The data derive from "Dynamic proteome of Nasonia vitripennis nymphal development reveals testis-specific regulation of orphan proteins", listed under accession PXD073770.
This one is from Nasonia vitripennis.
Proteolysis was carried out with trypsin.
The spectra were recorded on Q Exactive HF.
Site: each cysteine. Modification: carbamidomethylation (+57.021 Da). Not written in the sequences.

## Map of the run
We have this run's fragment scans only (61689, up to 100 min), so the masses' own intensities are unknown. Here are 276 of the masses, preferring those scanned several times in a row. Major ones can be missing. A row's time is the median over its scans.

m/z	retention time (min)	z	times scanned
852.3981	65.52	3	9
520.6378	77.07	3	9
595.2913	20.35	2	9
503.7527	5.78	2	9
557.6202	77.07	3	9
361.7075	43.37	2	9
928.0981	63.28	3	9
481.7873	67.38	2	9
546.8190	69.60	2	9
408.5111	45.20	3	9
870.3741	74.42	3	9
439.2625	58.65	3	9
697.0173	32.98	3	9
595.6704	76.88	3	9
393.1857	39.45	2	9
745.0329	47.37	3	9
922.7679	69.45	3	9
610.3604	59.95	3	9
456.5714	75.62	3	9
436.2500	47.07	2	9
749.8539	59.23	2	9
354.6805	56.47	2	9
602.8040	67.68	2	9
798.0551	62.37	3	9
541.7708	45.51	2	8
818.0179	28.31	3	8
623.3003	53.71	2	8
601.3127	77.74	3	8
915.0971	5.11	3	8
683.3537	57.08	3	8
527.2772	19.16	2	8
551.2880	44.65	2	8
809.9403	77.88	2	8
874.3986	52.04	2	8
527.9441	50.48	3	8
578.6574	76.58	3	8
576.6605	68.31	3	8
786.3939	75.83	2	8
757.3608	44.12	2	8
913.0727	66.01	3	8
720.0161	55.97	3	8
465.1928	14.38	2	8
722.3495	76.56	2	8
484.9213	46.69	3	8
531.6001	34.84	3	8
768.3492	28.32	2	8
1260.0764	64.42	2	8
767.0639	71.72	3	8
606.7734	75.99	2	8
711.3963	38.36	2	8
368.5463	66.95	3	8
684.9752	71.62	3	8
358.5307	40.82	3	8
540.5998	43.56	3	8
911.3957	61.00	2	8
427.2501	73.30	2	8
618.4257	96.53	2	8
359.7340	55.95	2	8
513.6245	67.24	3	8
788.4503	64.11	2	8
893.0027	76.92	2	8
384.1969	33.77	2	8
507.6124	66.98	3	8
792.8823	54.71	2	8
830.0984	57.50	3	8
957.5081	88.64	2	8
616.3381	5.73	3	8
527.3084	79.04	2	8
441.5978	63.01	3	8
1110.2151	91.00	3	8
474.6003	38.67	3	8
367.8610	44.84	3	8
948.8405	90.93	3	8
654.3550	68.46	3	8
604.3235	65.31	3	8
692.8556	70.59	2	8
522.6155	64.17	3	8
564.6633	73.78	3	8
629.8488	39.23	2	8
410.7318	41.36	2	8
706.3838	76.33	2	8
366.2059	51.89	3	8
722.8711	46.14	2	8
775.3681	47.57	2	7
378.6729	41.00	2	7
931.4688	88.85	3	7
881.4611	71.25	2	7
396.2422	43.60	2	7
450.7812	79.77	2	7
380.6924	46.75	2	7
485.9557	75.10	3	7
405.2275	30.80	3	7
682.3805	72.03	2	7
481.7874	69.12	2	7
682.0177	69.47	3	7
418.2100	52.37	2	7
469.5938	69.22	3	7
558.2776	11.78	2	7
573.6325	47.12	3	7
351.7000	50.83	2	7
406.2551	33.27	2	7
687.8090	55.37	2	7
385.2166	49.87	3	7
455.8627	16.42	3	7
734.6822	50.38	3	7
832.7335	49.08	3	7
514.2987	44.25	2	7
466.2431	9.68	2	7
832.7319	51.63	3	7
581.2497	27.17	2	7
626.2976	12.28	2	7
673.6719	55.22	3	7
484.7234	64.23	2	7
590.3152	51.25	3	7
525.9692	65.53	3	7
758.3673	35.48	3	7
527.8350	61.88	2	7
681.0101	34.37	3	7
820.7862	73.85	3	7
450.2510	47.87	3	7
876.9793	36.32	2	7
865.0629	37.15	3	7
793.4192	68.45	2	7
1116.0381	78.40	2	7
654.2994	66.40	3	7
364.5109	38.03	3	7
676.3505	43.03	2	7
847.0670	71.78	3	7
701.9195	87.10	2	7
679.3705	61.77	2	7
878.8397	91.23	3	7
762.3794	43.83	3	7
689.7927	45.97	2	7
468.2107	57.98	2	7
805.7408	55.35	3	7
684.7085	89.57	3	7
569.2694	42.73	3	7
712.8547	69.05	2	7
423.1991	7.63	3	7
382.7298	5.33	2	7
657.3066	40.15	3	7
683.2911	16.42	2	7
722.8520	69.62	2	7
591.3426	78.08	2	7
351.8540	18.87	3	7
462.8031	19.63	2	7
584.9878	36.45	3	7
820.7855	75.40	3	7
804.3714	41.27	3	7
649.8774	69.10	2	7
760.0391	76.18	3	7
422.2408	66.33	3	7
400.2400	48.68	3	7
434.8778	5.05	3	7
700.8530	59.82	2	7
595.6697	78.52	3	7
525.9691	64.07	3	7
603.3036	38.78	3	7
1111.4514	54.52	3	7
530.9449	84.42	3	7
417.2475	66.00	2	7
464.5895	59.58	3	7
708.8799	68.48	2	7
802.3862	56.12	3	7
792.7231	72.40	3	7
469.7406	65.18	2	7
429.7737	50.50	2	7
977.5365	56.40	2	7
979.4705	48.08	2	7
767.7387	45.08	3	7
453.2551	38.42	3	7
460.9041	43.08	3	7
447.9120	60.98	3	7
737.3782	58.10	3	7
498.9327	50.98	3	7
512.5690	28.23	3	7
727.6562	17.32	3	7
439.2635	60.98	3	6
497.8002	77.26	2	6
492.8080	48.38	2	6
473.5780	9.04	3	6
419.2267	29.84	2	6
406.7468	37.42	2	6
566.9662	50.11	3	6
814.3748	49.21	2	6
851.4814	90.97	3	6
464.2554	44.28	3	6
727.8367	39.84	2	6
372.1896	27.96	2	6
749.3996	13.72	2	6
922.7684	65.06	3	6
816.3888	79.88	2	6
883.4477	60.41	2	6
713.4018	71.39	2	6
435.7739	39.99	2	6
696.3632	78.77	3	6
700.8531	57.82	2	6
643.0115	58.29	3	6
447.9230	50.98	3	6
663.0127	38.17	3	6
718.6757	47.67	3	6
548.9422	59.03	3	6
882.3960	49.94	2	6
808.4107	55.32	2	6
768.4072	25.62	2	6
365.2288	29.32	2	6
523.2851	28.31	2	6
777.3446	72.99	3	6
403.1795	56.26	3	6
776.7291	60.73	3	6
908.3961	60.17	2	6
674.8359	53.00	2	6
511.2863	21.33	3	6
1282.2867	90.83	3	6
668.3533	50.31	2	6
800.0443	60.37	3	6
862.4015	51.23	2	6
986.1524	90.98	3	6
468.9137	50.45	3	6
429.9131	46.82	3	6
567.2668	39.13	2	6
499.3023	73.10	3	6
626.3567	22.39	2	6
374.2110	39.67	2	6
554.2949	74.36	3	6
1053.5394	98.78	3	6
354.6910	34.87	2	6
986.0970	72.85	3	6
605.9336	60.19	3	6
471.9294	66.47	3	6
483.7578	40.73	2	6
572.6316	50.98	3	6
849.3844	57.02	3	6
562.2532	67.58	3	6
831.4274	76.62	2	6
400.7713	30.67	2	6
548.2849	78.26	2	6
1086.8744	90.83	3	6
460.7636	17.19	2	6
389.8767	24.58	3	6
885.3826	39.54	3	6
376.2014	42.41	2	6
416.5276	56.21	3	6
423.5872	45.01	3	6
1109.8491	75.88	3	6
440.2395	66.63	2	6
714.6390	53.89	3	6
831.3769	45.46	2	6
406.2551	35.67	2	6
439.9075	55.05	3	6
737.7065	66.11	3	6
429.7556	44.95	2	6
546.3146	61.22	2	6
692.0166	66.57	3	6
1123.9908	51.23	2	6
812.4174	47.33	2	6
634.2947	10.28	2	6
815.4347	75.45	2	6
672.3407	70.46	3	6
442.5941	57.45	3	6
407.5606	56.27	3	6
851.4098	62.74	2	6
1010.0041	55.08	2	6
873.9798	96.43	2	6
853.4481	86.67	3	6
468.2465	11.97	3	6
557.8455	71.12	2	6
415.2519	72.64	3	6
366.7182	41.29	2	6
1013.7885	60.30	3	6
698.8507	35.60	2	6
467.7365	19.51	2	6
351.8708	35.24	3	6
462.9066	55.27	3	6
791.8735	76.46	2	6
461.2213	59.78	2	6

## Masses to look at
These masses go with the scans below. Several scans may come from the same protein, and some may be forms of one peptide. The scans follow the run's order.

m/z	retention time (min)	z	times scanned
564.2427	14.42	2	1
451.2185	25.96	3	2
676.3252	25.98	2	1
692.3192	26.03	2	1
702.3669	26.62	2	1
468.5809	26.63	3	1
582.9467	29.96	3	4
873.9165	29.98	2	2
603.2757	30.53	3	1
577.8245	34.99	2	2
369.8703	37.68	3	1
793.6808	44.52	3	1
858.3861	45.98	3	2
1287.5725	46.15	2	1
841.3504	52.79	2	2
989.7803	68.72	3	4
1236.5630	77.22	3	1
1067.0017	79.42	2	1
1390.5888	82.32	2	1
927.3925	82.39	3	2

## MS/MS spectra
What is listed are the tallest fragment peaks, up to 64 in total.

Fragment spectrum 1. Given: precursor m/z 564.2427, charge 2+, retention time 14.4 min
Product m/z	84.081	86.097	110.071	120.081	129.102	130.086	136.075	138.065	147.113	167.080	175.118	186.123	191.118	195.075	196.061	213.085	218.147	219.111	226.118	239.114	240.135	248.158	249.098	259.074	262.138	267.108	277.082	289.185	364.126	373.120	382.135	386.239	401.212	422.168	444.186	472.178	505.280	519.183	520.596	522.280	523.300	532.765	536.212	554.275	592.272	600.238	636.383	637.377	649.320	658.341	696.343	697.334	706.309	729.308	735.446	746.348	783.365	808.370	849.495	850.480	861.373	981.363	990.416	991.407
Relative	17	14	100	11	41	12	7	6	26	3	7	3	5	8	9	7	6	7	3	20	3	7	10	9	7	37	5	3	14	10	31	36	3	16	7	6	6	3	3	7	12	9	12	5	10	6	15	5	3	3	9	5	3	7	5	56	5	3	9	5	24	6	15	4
Potential peptides:
* HEDPLNCDK [0.99]
Ions assigned: 84.081: immonium K-NH3; 86.097: immonium L/I; 110.071: immonium H; 129.102: y_1-H2O; 130.086: y_1-NH3; 147.113: y_1; 213.085: DP internal; 239.114: a_2; 249.098: b_2-H2O; 262.138: y_2; 267.108: b_2; 364.126: b_3-H2O; 382.135: b_3; 422.168: y_3; 519.183: y_4-NH3; 536.212: y_4; 592.272: b_5; 706.309: b_6; 746.348: y_6; 861.373: y_7; 981.363: b_8; 990.416: y_8
Looks chimeric with: EM[Oxidation]NVIHPAAK/2 at m/z 563.29, with 218.147: y_2; 277.082: b_2; 289.185: y_3; 386.239: y_4; 523.300: y_5; 636.383: y_6; 735.446: y_7; 849.495: y_8

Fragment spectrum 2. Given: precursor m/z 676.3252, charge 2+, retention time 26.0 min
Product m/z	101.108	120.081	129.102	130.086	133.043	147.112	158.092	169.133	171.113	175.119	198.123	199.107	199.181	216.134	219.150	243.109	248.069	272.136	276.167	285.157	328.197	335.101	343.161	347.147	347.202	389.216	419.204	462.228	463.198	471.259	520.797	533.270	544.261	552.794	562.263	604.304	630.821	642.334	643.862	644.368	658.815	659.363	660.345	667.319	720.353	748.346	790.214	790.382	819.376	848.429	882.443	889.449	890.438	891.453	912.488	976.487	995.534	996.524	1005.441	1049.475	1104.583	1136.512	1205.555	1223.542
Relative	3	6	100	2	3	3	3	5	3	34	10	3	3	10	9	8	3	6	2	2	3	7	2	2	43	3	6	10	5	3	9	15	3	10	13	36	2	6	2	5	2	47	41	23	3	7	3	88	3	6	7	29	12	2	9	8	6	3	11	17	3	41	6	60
Potential peptides:
* KSSCVWAADATR [0.99]
Ions assigned: 101.108: a_1; 133.043: immonium C(cam); 158.092: y_1-NH3; 175.119: y_1; 198.123: b_2-H2O; 199.107: b_2-NH3; 216.134: b_2; 248.069: SC internal; 276.167: y_2; 285.157: b_3-H2O; 335.101: SSC internal; 347.202: y_3; 462.228: y_4; 463.198: b_4; 533.270: y_5; 562.263: b_5; 604.304: y_6; 667.319: precursor-H2O++; 720.353: a_6; 748.346: b_6; 790.382: y_7; 819.376: b_7; 889.449: y_8; 1005.441: b_9; 1049.475: y_9; 1136.512: y_10; 1223.542: y_11

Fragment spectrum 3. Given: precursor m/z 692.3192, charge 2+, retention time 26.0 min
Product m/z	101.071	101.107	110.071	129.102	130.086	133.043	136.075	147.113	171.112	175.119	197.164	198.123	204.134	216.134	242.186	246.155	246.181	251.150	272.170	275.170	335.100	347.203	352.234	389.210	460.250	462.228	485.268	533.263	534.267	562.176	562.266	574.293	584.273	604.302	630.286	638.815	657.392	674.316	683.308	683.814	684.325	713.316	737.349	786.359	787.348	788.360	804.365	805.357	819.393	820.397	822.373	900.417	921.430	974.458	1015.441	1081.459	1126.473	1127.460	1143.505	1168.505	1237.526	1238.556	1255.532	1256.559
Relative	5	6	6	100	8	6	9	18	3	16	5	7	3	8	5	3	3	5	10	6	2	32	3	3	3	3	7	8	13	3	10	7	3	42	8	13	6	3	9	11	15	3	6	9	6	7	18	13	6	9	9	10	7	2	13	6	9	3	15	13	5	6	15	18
Compared with scan 2, the neutral mass is about 31.99 Da heavier. Recurring here: scan 2's b_2, b_5, y_1, y_3, y_4, y_5 and y_6. Shifted by that mass: scan 2's y_7 to 822.373, y_8 to 921.430, y_9 to 1081.459, y_10 to 1168.505, y_11 to 1255.532.
Potential peptides:
* KSSCVW[Dioxidation]AADATR [0.90]
Ions assigned: 101.107: a_1; 133.043: immonium C(cam); 175.119: y_1; 198.123: b_2-H2O; 216.134: b_2; 275.170: a_3; 335.100: SSC internal; 347.203: y_3; 462.228: y_4; 533.263: y_5; 534.267: a_5; 562.266: b_5; 604.302: y_6; 683.308: precursor-H2O++; 683.814: precursor-NH3++; 804.365: y_7-H2O; 805.357: y_7-NH3; 822.373: y_7; 921.430: y_8; 1081.459: y_9; 1168.505: y_10; 1237.526: y_11-H2O; 1255.532: y_11

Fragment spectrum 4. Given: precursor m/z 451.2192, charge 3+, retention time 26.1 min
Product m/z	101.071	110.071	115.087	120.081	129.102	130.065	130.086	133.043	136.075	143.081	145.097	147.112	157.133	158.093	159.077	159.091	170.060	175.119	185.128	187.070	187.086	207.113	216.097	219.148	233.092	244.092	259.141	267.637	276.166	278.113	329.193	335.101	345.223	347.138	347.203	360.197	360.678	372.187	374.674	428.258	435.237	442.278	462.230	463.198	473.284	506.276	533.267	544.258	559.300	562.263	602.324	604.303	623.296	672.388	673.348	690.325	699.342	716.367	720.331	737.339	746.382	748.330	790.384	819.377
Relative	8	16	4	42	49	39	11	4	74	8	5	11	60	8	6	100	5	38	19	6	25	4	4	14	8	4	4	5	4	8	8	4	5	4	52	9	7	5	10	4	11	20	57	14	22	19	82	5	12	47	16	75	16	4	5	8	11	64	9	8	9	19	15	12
The same neutral mass as scan 2, in a different charge state and at about the same time. Recurring here: scan 2's b_7, y_1, y_2, y_3, y_4, y_5, y_6 and y_7.
Potential peptides:
* KSSCVWAADATR [0.99]
Ions assigned: 133.043: immonium C(cam); 143.081: b_3-H2O++; 158.093: y_1-NH3; 159.077: AD-CO internal; 159.091: immonium W; 175.119: y_1; 187.070: AD internal; 259.141: y_2-NH3; 276.166: y_2; 329.193: y_3-H2O; 335.101: SSC internal; 347.138: SCV internal; 347.203: y_3; 374.674: b_6++; 462.230: y_4; 463.198: b_4; 533.267: y_5; 544.258: b_5-H2O; 562.263: b_5; 604.303: y_6; 790.384: y_7; 819.377: b_7

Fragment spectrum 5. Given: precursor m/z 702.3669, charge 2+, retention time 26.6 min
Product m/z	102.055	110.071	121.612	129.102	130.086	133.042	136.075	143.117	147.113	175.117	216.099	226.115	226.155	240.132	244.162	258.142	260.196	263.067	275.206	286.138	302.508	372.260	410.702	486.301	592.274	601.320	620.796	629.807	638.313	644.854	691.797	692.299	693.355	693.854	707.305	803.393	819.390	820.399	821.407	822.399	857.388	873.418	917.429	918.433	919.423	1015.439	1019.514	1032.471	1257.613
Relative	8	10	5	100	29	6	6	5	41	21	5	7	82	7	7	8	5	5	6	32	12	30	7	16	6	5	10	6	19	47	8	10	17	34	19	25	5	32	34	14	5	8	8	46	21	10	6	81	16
Potential peptides:
* DGLVFRDDNPKK [0.99]
Ions assigned: 129.102: y_1-H2O; 130.086: y_1-NH3; 147.113: y_1; 226.155: PK internal; 258.142: a_3; 275.206: y_2; 286.138: b_3; 372.260: y_3; 486.301: y_4; 601.320: y_5; 620.796: b_11-NH3++; 644.854: y_11++; 693.355: precursor-H2O++; 693.854: precursor-NH3++; 803.393: b_7; 918.433: b_8; 1015.439: b_9-NH3; 1019.514: y_8; 1032.471: b_9; 1257.613: b_11

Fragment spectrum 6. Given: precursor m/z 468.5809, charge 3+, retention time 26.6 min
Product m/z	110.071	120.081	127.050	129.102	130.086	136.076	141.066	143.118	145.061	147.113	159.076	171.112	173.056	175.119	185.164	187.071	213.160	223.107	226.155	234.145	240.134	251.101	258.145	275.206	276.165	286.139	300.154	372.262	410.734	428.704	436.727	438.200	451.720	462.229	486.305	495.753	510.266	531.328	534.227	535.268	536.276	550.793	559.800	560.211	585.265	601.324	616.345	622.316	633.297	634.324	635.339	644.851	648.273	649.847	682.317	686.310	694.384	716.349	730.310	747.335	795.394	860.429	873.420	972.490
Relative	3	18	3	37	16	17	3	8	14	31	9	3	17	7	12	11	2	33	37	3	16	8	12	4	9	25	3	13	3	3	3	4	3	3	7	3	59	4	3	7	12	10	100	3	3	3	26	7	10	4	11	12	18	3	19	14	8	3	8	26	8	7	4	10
The same neutral mass as scan 5, in a different charge state and at about the same time. Recurring here: scan 5's b_3, y_1, y_2, y_3, y_4, y_5 and y_11++.
Potential peptides:
* DGLVFRDDNPKK [0.99]
Ions assigned: 120.081: immonium F; 129.102: y_1-H2O; 130.086: y_1-NH3; 143.118: GL-CO internal; 145.061: a_2; 147.113: y_1; 171.112: GL internal; 173.056: b_2; 185.164: LV-CO internal; 213.160: LV internal; 226.155: PK internal; 258.145: a_3; 275.206: y_2; 286.139: b_3; 372.262: y_3; 436.727: y_7++; 486.305: y_4; 510.266: y_8++; 534.227: FRDD internal; 550.793: y_9-H2O++; 559.800: y_9++; 601.324: y_5; 616.345: y_10++; 644.851: y_11++; 716.349: y_6

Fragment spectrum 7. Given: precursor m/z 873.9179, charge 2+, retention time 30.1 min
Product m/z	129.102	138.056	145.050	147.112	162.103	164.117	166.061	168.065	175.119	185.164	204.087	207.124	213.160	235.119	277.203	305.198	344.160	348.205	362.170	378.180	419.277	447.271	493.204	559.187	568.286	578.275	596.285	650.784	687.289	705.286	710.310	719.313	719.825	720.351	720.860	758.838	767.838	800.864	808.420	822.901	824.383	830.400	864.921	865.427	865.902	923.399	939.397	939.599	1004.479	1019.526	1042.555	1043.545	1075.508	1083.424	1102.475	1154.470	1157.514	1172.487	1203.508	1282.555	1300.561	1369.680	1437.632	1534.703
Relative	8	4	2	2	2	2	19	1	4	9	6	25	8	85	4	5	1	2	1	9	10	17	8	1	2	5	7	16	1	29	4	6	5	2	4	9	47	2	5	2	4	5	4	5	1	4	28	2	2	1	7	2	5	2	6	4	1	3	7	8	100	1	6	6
Potential peptides:
* VLPHPTYPHPDDCAK [0.99]
Ions assigned: 129.102: y_1-H2O; 147.112: y_1; 185.164: a_2; 207.124: PH-CO internal; 213.160: b_2; 235.119: PH internal; 344.160: PTY-H2O internal; 348.205: LPH internal; 362.170: PTY internal; 378.180: y_3; 419.277: a_4; 447.271: b_4; 493.204: y_4; 596.285: PHPTY internal; 650.784: y_11++; 705.286: y_6; 710.310: y_12-H2O++; 719.313: y_12++; 758.838: y_13-H2O++; 767.838: y_13++; 800.864: b_14++; 824.383: y_14++; 939.397: y_8; 1042.555: b_9; 1203.508: y_10; 1282.555: y_11-H2O; 1300.561: y_11; 1437.632: y_12

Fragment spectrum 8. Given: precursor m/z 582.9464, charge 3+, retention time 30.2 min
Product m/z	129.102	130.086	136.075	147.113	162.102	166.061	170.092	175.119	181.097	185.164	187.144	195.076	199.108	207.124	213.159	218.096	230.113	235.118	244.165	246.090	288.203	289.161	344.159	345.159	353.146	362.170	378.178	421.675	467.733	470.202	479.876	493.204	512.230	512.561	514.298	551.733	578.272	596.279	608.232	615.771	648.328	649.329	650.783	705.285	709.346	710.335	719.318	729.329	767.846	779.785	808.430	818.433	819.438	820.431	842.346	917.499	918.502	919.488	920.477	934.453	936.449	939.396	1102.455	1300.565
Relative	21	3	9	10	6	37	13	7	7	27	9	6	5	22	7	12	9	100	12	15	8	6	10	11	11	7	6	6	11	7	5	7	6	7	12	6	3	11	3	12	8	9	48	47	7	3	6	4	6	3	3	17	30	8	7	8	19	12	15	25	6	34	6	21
Same neutral mass as scan 7, at another charge and at about the same time. Shared peaks include that scan's y_3, y_4, y_6, y_8, y_11, y_11++, y_12++ and y_13++.
Potential peptides:
* VLPHPTYPHPDDCAK [0.99]
Ions assigned: 129.102: y_1-H2O; 130.086: y_1-NH3; 136.075: immonium Y; 147.113: y_1; 185.164: a_2; 213.159: b_2; 344.159: PTY-H2O internal; 353.146: y_6++; 362.170: PTY internal; 378.178: y_3; 421.675: y_7++; 470.202: y_8++; 479.876: y_12+++; 493.204: y_4; 512.230: y_13+++; 512.561: y_13+++ isotope; 551.733: y_9++; 596.279: PHPTY internal; 608.232: y_5; 650.783: y_11++; 705.285: y_6; 719.318: y_12++; 767.846: y_13++; 808.430: b_7; 842.346: y_7; 939.396: y_8; 1102.455: y_9; 1300.565: y_11

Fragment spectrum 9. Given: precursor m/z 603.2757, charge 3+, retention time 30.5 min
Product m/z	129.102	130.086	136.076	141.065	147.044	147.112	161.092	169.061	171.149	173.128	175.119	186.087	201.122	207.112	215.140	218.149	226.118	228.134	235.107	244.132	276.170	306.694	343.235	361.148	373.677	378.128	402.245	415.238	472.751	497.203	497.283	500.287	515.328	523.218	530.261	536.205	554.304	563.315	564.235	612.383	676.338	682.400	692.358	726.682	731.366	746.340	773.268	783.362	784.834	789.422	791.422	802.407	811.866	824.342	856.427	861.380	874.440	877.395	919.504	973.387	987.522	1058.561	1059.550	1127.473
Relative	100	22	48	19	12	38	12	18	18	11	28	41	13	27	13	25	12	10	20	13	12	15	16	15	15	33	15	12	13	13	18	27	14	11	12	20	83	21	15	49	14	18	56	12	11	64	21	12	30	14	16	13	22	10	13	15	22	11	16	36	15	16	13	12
Against scan 1, the neutral mass is about 680.33 Da heavier. Recurring here: scan 1's y_1, y_4, y_6 and y_7.
Potential peptides:
* ANGYFKHEDPLNCDK [0.99]
Ions assigned: 129.102: y_1-H2O; 130.086: y_1-NH3; 136.076: immonium Y; 147.112: y_1; 169.061: b_2-NH3; 186.087: b_2; 244.132: y_2-H2O; 373.677: y_6++; 523.218: b_9-NH3++; 536.205: y_4; 564.235: y_9++; 746.340: y_6; 783.362: y_12++; 811.866: y_13++; 861.380: y_7; 973.387: y_8-NH3; 1127.473: y_9
Looks chimeric with: SRPSTFPTIAK/2 at m/z 602.84, with 218.149: y_2; 676.338: b_6; 874.440: b_8; 987.522: b_9; 1058.561: b_10

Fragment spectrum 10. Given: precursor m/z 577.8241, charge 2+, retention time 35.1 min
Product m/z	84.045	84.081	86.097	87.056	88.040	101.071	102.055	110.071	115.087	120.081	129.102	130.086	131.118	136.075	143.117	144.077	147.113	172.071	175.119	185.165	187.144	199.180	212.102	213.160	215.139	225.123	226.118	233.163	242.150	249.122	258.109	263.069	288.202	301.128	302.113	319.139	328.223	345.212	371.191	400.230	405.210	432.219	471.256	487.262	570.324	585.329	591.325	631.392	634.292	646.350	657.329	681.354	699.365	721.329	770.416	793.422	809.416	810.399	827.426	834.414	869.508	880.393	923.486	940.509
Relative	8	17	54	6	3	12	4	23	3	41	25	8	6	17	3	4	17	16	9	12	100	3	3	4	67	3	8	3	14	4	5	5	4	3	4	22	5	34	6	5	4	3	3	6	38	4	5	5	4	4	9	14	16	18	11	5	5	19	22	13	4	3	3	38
Potential peptides:
* TLLQEPQPTK [0.99]
Ions assigned: 84.045: immonium E-H2O; 84.081: immonium K-NH3; 86.097: immonium L/I; 101.071: immonium Q; 102.055: immonium E; 129.102: y_1-H2O; 130.086: y_1-NH3; 147.113: y_1; 187.144: a_2; 215.139: b_2; 226.118: PQ internal; 242.150: LQ internal; 258.109: QE internal; 328.223: b_3; 345.212: y_3; 371.191: LQE internal; 405.210: y_7-H2O++; 570.324: y_5; 585.329: b_5; 681.354: y_6-H2O; 699.365: y_6; 809.416: y_7-H2O; 810.399: y_7-NH3; 827.426: y_7; 923.486: y_8-NH3; 940.509: y_8
Looks chimeric with: NGFLSM[Oxidation]SPQR/2 at m/z 576.78, with 172.071: b_2; 175.119: y_1; 319.139: b_3; 400.230: y_3; 487.262: y_4; 721.329: y_6; 834.414: y_7

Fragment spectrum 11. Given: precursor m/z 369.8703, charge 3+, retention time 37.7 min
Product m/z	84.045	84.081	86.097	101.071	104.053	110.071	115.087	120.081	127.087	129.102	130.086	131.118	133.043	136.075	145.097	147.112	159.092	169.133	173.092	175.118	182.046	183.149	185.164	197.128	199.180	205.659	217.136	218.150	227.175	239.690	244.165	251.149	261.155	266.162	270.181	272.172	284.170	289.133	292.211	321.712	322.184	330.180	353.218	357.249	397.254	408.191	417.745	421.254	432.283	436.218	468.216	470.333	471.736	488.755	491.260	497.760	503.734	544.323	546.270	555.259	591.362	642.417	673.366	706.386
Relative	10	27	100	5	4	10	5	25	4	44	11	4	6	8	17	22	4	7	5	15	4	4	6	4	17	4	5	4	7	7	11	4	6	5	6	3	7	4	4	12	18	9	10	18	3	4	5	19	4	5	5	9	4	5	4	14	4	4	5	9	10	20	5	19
Potential peptides:
* LCKDGLVFR [0.99]
Ions assigned: 84.081: immonium K-NH3; 86.097: immonium L/I; 120.081: immonium F; 133.043: immonium C(cam); 175.118: y_1; 270.181: GLV internal; 322.184: y_2; 417.745: y_7++; 421.254: y_3; 488.755: y_8-H2O++; 497.760: y_8++; 591.362: y_5; 706.386: y_6

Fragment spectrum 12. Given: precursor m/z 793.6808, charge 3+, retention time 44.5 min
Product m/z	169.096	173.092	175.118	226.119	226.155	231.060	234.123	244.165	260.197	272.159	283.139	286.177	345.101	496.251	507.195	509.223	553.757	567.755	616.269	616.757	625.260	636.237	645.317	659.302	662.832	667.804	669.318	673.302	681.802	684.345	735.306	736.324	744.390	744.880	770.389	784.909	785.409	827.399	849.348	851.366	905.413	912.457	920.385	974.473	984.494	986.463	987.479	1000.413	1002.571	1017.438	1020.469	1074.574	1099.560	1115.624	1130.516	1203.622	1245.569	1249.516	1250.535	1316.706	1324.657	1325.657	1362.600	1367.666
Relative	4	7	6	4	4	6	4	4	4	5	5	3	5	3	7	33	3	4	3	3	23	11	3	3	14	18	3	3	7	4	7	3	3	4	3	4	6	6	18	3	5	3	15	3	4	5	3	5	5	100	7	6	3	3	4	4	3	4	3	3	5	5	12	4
Potential peptides:
* DDNPKKEFCDIPANVECGDR [0.99]
Ions assigned: 169.096: PA internal; 175.118: y_1; 226.155: PK internal; 231.060: b_2; 283.139: PAN internal; 345.101: b_3; 507.195: y_4; 509.223: y_9++; 567.755: b_9++; 616.757: b_10-NH3++; 625.260: b_10++; 636.237: y_5; 681.802: b_11++; 735.306: y_6; 827.399: b_7; 849.348: y_7; 920.385: y_8; 1000.413: y_9-NH3; 1017.438: y_9; 1130.516: y_10; 1245.569: y_11; 1249.516: b_10; 1362.600: b_11

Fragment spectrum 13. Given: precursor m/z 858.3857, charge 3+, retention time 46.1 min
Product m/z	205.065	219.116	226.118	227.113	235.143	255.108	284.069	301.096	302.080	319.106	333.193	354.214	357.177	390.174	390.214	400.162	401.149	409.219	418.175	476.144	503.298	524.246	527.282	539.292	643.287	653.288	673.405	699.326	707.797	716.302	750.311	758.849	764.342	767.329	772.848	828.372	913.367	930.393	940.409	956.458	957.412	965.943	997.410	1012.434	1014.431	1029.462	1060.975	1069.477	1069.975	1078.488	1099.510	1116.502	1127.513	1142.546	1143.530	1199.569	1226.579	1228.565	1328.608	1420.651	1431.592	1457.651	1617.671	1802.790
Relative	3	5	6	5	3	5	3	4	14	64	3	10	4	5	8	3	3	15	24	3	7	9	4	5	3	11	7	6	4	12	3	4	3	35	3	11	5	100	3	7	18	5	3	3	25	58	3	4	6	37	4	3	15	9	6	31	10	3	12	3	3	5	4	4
Potential peptides:
* NGM[Oxidation]VPQKGQCEEGLVYNEDSFR [0.99]
Ions assigned: 205.065: GM[Oxidation] internal; 226.118: PQ internal; 255.108: b_3-CH4SO; 301.096: b_3-H2O; 302.080: b_3-NH3; 319.106: b_3; 354.214: PQK internal; 400.162: b_4-H2O; 401.149: b_4-NH3; 409.219: y_3; 418.175: b_4; 476.144: CEEG internal; 524.246: y_4; 539.292: PQKGQ internal; 643.287: b_6; 653.288: y_5; 699.326: PQKGQC internal; 716.302: b_13++; 750.311: y_6-NH3; 767.329: y_6; 772.848: b_14++; 913.367: y_7-NH3; 930.393: y_7; 956.458: b_9; 957.412: y_16-NH3++; 1012.434: y_8-NH3; 1029.462: y_8; 1069.477: y_18-H2O++; 1069.975: y_18-NH3++; 1078.488: y_18++; 1142.546: y_9; 1199.569: y_10; 1328.608: y_11; 1431.592: b_13; 1457.651: y_12; 1617.671: y_13

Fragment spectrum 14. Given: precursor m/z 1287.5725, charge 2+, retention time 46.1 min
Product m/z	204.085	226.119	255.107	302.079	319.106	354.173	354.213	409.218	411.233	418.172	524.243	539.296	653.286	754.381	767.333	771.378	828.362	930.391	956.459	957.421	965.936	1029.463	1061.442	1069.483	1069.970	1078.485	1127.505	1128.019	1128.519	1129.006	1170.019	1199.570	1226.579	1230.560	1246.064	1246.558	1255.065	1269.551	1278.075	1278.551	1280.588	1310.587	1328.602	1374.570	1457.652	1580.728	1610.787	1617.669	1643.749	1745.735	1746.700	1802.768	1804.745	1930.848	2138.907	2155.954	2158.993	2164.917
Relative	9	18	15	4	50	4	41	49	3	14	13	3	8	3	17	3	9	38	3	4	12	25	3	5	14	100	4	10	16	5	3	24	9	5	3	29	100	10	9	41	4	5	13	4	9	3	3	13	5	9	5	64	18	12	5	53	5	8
Potential peptides:
* NGM[Oxidation]VPQKGQCEEGLVYNEDSFR as its M+1 isotope [0.99]
Ions assigned: 226.119: PQ internal; 255.107: b_3-CH4SO; 302.079: b_3-NH3; 319.106: b_3; 354.173: b_4-CH4SO; 354.213: PQK internal; 409.218: y_3; 411.233: PQKG internal; 418.172: b_4; 524.243: y_4; 653.286: y_5; 767.333: y_6; 771.378: b_7; 930.391: y_7; 956.459: b_9; 957.421: y_16-NH3++; 965.936: y_16++; 1029.463: y_8; 1069.483: y_18-H2O++; 1069.970: y_18-NH3++; 1078.485: y_18++; 1128.019: y_19++; 1128.519: y_19++ isotope; 1199.570: y_10; 1255.065: precursor-CH4SO++; 1278.075: precursor-H2O++; 1278.551: precursor-NH3++; 1310.587: y_11-H2O; 1328.602: y_11; 1374.570: b_12; 1457.652: y_12; 1617.669: y_13; 1643.749: b_15; 1745.735: y_14; 1802.768: y_15; 1930.848: y_16; 2138.907: y_18-NH3; 2155.954: y_18; 2164.917: b_19

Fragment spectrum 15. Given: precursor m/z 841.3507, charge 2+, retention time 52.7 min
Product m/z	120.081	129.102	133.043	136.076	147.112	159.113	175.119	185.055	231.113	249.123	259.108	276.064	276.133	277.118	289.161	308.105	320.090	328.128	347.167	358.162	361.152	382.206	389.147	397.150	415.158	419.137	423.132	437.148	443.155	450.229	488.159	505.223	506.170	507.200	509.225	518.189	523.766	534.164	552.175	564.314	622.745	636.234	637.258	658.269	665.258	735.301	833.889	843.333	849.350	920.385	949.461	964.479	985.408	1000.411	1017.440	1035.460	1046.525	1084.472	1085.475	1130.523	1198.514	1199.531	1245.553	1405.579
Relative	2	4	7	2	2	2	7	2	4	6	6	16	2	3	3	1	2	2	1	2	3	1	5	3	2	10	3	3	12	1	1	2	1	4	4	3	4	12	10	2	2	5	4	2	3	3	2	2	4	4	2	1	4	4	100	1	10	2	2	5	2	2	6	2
Compared with scan 12, the neutral mass is about 697.33 Da lighter. The peaks in common include scan 12's y_5, y_6, y_7, y_8, y_9, y_9++, y_10 and y_11. Shifted by that mass: scan 12's b_10 to 552.175 (b_4 here), b_11 to 665.258 (b_5 here).
Potential peptides:
* EFCDIPANVECGDR [0.99]
Ions assigned: 120.081: immonium F; 133.043: immonium C(cam); 175.119: y_1; 249.123: a_2; 259.108: b_2-H2O; 276.064: CD internal; 277.118: b_2; 308.105: FC internal; 347.167: y_3; 382.206: PANV internal; 389.147: CDI internal; 419.137: b_3-H2O; 423.132: FCD internal; 437.148: b_3; 507.200: y_4; 509.225: y_9++; 534.164: b_4-H2O; 552.175: b_4; 636.234: y_5; 665.258: b_5; 735.301: y_6; 849.350: y_7; 920.385: y_8; 1000.411: y_9-NH3; 1017.440: y_9; 1130.523: y_10; 1245.553: y_11; 1405.579: y_12

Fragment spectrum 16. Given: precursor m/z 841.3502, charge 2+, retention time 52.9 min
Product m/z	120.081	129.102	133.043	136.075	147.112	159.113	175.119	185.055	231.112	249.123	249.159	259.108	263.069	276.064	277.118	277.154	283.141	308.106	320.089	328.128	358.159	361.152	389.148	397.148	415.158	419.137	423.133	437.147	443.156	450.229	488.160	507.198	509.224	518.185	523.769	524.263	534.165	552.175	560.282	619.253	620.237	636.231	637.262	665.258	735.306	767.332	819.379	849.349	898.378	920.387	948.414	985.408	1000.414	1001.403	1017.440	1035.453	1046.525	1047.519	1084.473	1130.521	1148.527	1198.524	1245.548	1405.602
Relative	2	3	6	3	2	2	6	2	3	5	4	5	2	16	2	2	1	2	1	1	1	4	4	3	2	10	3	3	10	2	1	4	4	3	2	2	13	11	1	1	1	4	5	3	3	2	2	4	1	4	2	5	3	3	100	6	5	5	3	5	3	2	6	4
The same precursor as scan 15 and at about the same time. Recurring here: that scan's y_4, y_6, y_7, y_8, y_9, y_9++, y_10 and y_11.
Potential peptides:
* EFCDIPANVECGDR [0.99]
Ions assigned: 120.081: immonium F; 133.043: immonium C(cam); 175.119: y_1; 249.123: a_2; 259.108: b_2-H2O; 276.064: CD internal; 277.118: b_2; 283.141: PAN internal; 308.106: FC internal; 389.148: CDI internal; 419.137: b_3-H2O; 423.133: FCD internal; 437.147: b_3; 507.198: y_4; 509.224: y_9++; 534.165: b_4-H2O; 552.175: b_4; 637.262: a_5; 665.258: b_5; 735.306: y_6; 849.349: y_7; 920.387: y_8; 1000.414: y_9-NH3; 1017.440: y_9; 1130.521: y_10; 1245.548: y_11

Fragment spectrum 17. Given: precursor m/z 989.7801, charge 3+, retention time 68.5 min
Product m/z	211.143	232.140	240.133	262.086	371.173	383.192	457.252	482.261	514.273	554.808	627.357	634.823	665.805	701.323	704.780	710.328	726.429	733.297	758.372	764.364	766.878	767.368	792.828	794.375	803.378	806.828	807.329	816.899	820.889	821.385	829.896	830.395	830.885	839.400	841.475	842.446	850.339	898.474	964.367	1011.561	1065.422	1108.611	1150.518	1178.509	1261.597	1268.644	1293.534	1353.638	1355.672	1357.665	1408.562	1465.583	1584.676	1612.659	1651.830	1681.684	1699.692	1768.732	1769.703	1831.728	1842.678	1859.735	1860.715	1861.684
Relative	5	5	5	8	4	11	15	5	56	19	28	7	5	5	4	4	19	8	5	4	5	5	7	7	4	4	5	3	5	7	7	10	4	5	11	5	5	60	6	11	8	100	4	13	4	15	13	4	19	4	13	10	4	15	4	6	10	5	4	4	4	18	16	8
Potential peptides:
* TCSDTNRETLDDGFSCPIGDVIGPQGR [0.99]
Ions assigned: 211.143: PI internal; 232.140: y_2; 262.086: b_2; 371.173: CPI internal; 383.192: PIGD internal; 457.252: y_4; 482.261: PIGDV internal; 514.273: y_5; 554.808: y_11++; 627.357: y_6; 634.823: y_12++; 704.780: b_12++; 726.429: y_7; 733.297: b_13++; 806.828: b_14++; 807.329: b_14++ isotope; 850.339: b_15++; 898.474: y_9; 964.367: b_8; 1011.561: y_10; 1065.422: b_9; 1108.611: y_11; 1150.518: a_10; 1178.509: b_10; 1268.644: y_12; 1293.534: b_11; 1353.638: y_25++; 1355.672: y_13; 1408.562: b_12; 1465.583: b_13; 1612.659: b_14; 1681.684: b_15-H2O; 1699.692: b_15; 1831.728: a_16; 1842.678: b_16-NH3; 1859.735: b_16

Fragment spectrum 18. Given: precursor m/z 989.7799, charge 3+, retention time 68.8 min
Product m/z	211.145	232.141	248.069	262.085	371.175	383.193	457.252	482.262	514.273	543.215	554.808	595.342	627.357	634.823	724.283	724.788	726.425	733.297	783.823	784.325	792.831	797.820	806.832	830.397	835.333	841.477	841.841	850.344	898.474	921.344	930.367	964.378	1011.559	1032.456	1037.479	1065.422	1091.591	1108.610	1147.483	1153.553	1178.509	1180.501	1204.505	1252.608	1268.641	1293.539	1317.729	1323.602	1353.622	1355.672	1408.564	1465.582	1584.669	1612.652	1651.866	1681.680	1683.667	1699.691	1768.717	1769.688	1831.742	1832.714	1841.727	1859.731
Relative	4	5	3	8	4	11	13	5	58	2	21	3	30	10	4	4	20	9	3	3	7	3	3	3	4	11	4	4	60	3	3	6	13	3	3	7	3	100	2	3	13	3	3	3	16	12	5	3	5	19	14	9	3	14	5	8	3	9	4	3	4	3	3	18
The same precursor as scan 17 and at about the same time. Recurring here: scan 17's y_9, y_10, y_11, y_11++, y_12, y_12++, y_13 and y_25++.
Potential peptides:
* TCSDTNRETLDDGFSCPIGDVIGPQGR [0.99]
Ions assigned: 211.145: PI internal; 232.141: y_2; 248.069: CS internal; 262.085: b_2; 371.175: CPI internal; 383.193: PIGD internal; 457.252: y_4; 482.262: PIGDV internal; 514.273: y_5; 554.808: y_11++; 595.342: PIGDVI internal; 627.357: y_6; 634.823: y_12++; 724.283: b_13-H2O++; 724.788: b_13-NH3++; 726.425: y_7; 733.297: b_13++; 797.820: b_14-H2O++; 806.832: b_14++; 835.333: b_7; 841.841: b_15-NH3++; 850.344: b_15++; 898.474: y_9; 930.367: b_16++; 964.378: b_8; 1011.559: y_10; 1065.422: b_9; 1091.591: y_11-NH3; 1108.610: y_11; 1178.509: b_10; 1268.641: y_12; 1293.539: b_11; 1353.622: y_25++; 1355.672: y_13; 1408.564: b_12; 1465.582: b_13; 1584.669: a_14; 1612.652: b_14; 1681.680: b_15-H2O; 1699.691: b_15; 1859.731: b_16

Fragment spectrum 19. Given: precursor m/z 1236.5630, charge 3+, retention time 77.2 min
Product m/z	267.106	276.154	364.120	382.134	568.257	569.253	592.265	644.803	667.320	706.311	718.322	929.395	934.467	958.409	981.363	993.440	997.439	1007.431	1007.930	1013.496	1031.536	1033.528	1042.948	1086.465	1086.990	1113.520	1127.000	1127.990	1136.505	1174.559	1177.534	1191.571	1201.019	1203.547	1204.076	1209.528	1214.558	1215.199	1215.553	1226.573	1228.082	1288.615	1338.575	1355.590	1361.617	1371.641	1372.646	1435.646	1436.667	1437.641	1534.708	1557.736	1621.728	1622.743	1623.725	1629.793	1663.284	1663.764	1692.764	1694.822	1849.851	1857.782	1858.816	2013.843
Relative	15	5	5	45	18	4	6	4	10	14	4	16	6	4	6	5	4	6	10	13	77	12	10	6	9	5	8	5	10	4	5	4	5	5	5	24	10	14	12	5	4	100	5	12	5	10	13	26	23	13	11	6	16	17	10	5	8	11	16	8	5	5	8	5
Potential peptides:
* HEDPLNCDKFVNCIDGVASVM[Oxidation]PCPPGLVYEEK as its M+2 isotope [0.99]
Ions assigned: 267.106: b_2; 276.154: y_2; 364.120: b_3-H2O; 382.134: b_3; 568.257: y_4; 592.265: b_5; 644.803: y_11++; 667.320: y_5; 706.311: b_6; 718.322: y_12++; 929.395: b_15++; 934.467: y_8; 981.363: b_8; 1007.431: b_17++; 1007.930: b_17++ isotope; 1031.536: y_9; 1042.948: b_18++; 1086.465: b_19++; 1127.000: b_20-H2O++; 1174.559: y_10-NH3; 1191.571: y_10; 1201.019: b_21-NH3++; 1209.528: b_21++; 1288.615: y_11; 1338.575: b_11-NH3; 1355.590: b_11; 1371.641: y_12-CH4SO; 1372.646: y_12-CH4SO isotope; 1435.646: y_12; 1534.708: y_13; 1557.736: y_14-CH4SO; 1621.728: y_14; 1622.743: y_14 isotope; 1692.764: y_15; 1857.782: b_15; 2013.843: b_17

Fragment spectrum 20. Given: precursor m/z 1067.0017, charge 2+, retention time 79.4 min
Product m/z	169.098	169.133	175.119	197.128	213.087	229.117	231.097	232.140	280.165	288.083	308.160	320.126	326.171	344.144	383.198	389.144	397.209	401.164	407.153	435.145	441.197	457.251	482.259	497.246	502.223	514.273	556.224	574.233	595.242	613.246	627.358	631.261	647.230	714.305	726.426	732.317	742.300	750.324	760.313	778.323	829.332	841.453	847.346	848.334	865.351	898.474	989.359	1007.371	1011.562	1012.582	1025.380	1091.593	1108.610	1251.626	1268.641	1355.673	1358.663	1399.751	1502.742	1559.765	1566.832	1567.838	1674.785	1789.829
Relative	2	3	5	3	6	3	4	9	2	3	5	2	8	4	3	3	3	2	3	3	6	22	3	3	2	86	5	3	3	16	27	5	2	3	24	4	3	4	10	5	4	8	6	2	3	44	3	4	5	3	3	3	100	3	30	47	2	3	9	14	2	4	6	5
Compared with scan 18, the neutral mass is about 834.33 Da lighter. The peaks in common include that scan's y_5, y_6, y_7, y_9, y_10, y_11, y_12 and y_13. Shifted by that mass: scan 18's b_9 to 231.097 (b_2 here), b_12 to 574.233 (b_5 here), b_13 to 631.261 (b_6 here), b_14 to 778.323 (b_7 here), b_15 to 865.351 (b_8 here).
Potential peptides:
* ETLDDGFSCPIGDVIGPQGR [0.99]
Ions assigned: 175.119: y_1; 213.087: b_2-H2O; 229.117: LD internal; 231.097: b_2; 232.140: y_2; 288.083: DDG internal; 320.126: DGF internal; 326.171: b_3-H2O; 344.144: LDD internal; 401.164: LDDG internal; 407.153: DGFS internal; 441.197: b_4-H2O; 457.251: y_4; 482.259: PIGDV internal; 497.246: y_5-NH3; 514.273: y_5; 556.224: b_5-H2O; 574.233: b_5; 613.246: b_6-H2O; 627.358: y_6; 631.261: b_6; 726.426: y_7; 750.324: a_7; 760.313: b_7-H2O; 778.323: b_7; 841.453: y_8; 847.346: b_8-H2O; 865.351: b_8; 898.474: y_9; 1007.371: b_9-H2O; 1011.562: y_10; 1025.380: b_9; 1091.593: y_11-NH3; 1108.610: y_11; 1251.626: y_12-NH3; 1268.641: y_12; 1355.673: y_13; 1502.742: y_14; 1559.765: y_15; 1674.785: y_16; 1789.829: y_17

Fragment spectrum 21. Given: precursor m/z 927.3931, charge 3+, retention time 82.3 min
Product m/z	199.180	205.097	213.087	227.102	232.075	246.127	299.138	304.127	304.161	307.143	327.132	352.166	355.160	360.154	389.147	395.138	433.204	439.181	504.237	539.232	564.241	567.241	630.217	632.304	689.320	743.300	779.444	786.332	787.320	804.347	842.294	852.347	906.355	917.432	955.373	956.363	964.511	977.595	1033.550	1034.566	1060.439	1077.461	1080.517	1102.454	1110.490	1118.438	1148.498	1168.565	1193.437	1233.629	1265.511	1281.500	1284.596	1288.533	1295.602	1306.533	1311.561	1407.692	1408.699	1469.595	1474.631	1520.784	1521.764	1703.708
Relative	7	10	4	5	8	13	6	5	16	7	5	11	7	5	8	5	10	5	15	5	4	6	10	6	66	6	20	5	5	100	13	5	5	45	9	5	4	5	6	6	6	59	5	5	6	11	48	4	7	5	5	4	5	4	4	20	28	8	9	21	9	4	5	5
Potential peptides:
* GFFPDPEQCDLYYACIDGQAEER [0.99]
Ions assigned: 205.097: b_2; 213.087: PD internal; 227.102: PE internal; 232.075: AC internal; 299.138: YY-CO internal; 304.161: y_2; 327.132: YY internal; 352.166: b_3; 355.160: PEQ internal; 360.154: FPD internal; 389.147: CDL internal; 395.138: YAC internal; 433.204: y_3; 439.181: PDPE internal; 504.237: y_4; 539.232: y_9++; 564.241: b_5; 567.241: PDPEQ internal; 630.217: PEQCD internal; 632.304: y_5; 689.320: y_6; 743.300: PEQCDL internal; 786.332: y_7-H2O; 787.320: y_7-NH3; 804.347: y_7; 917.432: y_8; 1060.439: y_17++; 1077.461: y_9; 1148.498: y_10; 1193.437: b_10; 1288.533: y_21++; 1306.533: b_11; 1311.561: y_11; 1469.595: b_12; 1474.631: y_12; 1703.708: b_14

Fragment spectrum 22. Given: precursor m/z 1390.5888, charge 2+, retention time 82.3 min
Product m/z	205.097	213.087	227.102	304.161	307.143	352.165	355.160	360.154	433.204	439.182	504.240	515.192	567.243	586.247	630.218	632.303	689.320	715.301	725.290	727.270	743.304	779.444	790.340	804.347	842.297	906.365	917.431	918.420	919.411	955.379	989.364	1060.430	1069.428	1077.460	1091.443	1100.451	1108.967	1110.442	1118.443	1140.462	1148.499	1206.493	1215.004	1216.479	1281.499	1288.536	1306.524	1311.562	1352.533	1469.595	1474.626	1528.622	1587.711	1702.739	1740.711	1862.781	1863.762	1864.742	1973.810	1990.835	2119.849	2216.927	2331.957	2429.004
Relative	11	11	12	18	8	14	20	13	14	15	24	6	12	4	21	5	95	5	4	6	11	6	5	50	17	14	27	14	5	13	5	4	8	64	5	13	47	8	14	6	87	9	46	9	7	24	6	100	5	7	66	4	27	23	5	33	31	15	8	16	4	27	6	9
Same neutral mass as scan 21, at another charge and at about the same time. Shared peaks include scan 21's y_7, y_8, y_9, y_10, y_11, y_12, y_17++ and y_21++.
Potential peptides:
* GFFPDPEQCDLYYACIDGQAEER [0.99]
Ions assigned: 205.097: b_2; 213.087: PD internal; 227.102: PE internal; 304.161: y_2; 352.165: b_3; 355.160: PEQ internal; 360.154: FPD internal; 433.204: y_3; 439.182: PDPE internal; 504.240: y_4; 515.192: PEQC internal; 567.243: PDPEQ internal; 630.218: PEQCD internal; 632.303: y_5; 689.320: y_6; 727.270: PDPEQC internal; 743.304: PEQCDL internal; 790.340: b_7; 804.347: y_7; 917.431: y_8; 1060.430: y_17++; 1077.460: y_9; 1100.451: y_18-NH3++; 1108.967: y_18++; 1148.499: y_10; 1206.493: y_20-NH3++; 1215.004: y_20++; 1288.536: y_21++; 1311.562: y_11; 1469.595: b_12; 1474.626: y_12; 1587.711: y_13; 1702.739: y_14; 1862.781: y_15; 1973.810: y_16-NH3; 1990.835: y_16; 2119.849: y_17; 2216.927: y_18; 2331.957: y_19; 2429.004: y_20

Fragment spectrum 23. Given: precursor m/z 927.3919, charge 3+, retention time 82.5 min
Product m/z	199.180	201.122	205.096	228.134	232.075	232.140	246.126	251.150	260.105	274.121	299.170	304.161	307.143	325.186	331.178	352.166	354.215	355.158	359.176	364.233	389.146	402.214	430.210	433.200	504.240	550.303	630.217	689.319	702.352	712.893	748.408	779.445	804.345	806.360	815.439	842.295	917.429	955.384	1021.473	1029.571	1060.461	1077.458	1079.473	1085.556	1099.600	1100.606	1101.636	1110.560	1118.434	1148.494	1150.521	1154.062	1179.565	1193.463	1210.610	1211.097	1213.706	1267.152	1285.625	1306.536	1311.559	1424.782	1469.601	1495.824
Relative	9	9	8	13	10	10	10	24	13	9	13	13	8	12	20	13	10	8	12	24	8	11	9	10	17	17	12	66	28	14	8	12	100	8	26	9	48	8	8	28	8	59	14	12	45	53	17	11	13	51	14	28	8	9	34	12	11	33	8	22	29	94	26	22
Same precursor as scan 21 and at about the same time. Shared peaks include that scan's y_3, y_4, y_6, y_7, y_8, y_9, y_10 and y_11.
Potential peptides:
* GFFPDPEQCDLYYACIDGQAEER [0.99]
Ions assigned: 205.096: b_2; 304.161: y_2; 352.166: b_3; 355.158: PEQ internal; 389.146: CDL internal; 433.200: y_3; 504.240: y_4; 630.217: PEQCD internal; 689.319: y_6; 804.345: y_7; 917.429: y_8; 1077.458: y_9; 1148.494: y_10; 1193.463: b_10; 1306.536: b_11; 1311.559: y_11; 1469.601: b_12

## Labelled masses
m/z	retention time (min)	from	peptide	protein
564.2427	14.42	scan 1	HEDPLNCDK	Chitin-binding type-2 domain-containing protein (A0A7M6UDL0)
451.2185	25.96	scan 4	KSSCVWAADATR	Chitin-binding type-2 domain-containing protein (A0A7M6UDL0)
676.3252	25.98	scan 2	KSSCVWAADATR	Chitin-binding type-2 domain-containing protein (A0A7M6UDL0)
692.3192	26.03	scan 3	KSSCVW[Dioxidation]AADATR	Chitin-binding type-2 domain-containing protein (A0A7M6UDL0)
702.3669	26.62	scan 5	DGLVFRDDNPKK	Chitin-binding type-2 domain-containing protein (A0A7M6UDL0)
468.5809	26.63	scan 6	DGLVFRDDNPKK	Chitin-binding type-2 domain-containing protein (A0A7M6UDL0)
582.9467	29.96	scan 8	VLPHPTYPHPDDCAK	Chitin-binding type-2 domain-containing protein (A0A7M6UDL0)
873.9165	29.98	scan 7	VLPHPTYPHPDDCAK	Chitin-binding type-2 domain-containing protein (A0A7M6UDL0)
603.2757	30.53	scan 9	ANGYFKHEDPLNCDK	Chitin-binding type-2 domain-containing protein (A0A7M6UDL0)
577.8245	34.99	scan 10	TLLQEPQPTK	Chitin-binding type-2 domain-containing protein (A0A7M6UDL0)
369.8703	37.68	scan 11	LCKDGLVFR	Chitin-binding type-2 domain-containing protein (A0A7M6UDL0)
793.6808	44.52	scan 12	DDNPKKEFCDIPANVECGDR	Chitin-binding type-2 domain-containing protein (A0A7M6UDL0)
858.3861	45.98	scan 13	NGM[Oxidation]VPQKGQCEEGLVYNEDSFR	Chitin-binding type-2 domain-containing protein (A0A7M6UDL0)
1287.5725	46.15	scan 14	NGM[Oxidation]VPQKGQCEEGLVYNEDSFR as its M+1 isotope	Chitin-binding type-2 domain-containing protein (A0A7M6UDL0)
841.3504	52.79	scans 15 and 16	EFCDIPANVECGDR	Chitin-binding type-2 domain-containing protein (A0A7M6UDL0)
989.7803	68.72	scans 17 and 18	TCSDTNRETLDDGFSCPIGDVIGPQGR	Chitin-binding type-2 domain-containing protein (A0A7M6UDL0)
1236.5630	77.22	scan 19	HEDPLNCDKFVNCIDGVASVM[Oxidation]PCPPGLVYEEK as its M+2 isotope	Chitin-binding type-2 domain-containing protein (A0A7M6UDL0)
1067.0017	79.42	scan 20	ETLDDGFSCPIGDVIGPQGR	Chitin-binding type-2 domain-containing protein (A0A7M6UDL0)
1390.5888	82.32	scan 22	GFFPDPEQCDLYYACIDGQAEER	Chitin-binding type-2 domain-containing protein (A0A7M6UDL0)
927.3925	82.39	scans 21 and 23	GFFPDPEQCDLYYACIDGQAEER	Chitin-binding type-2 domain-containing protein (A0A7M6UDL0)

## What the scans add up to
- Scans 1, 2, 3, 4, 5, 6, 7, 8, 9, 10, 11, 12, 13, 14, 15, 16, 17, 18, 19, 20, 21, 22 and 23: 14 peptides of Chitin-binding type-2 domain-containing protein (100115255, A0A7M6UDL0). These scans cover residues 36-97, 102-193 and 199-220 of its 239 residues.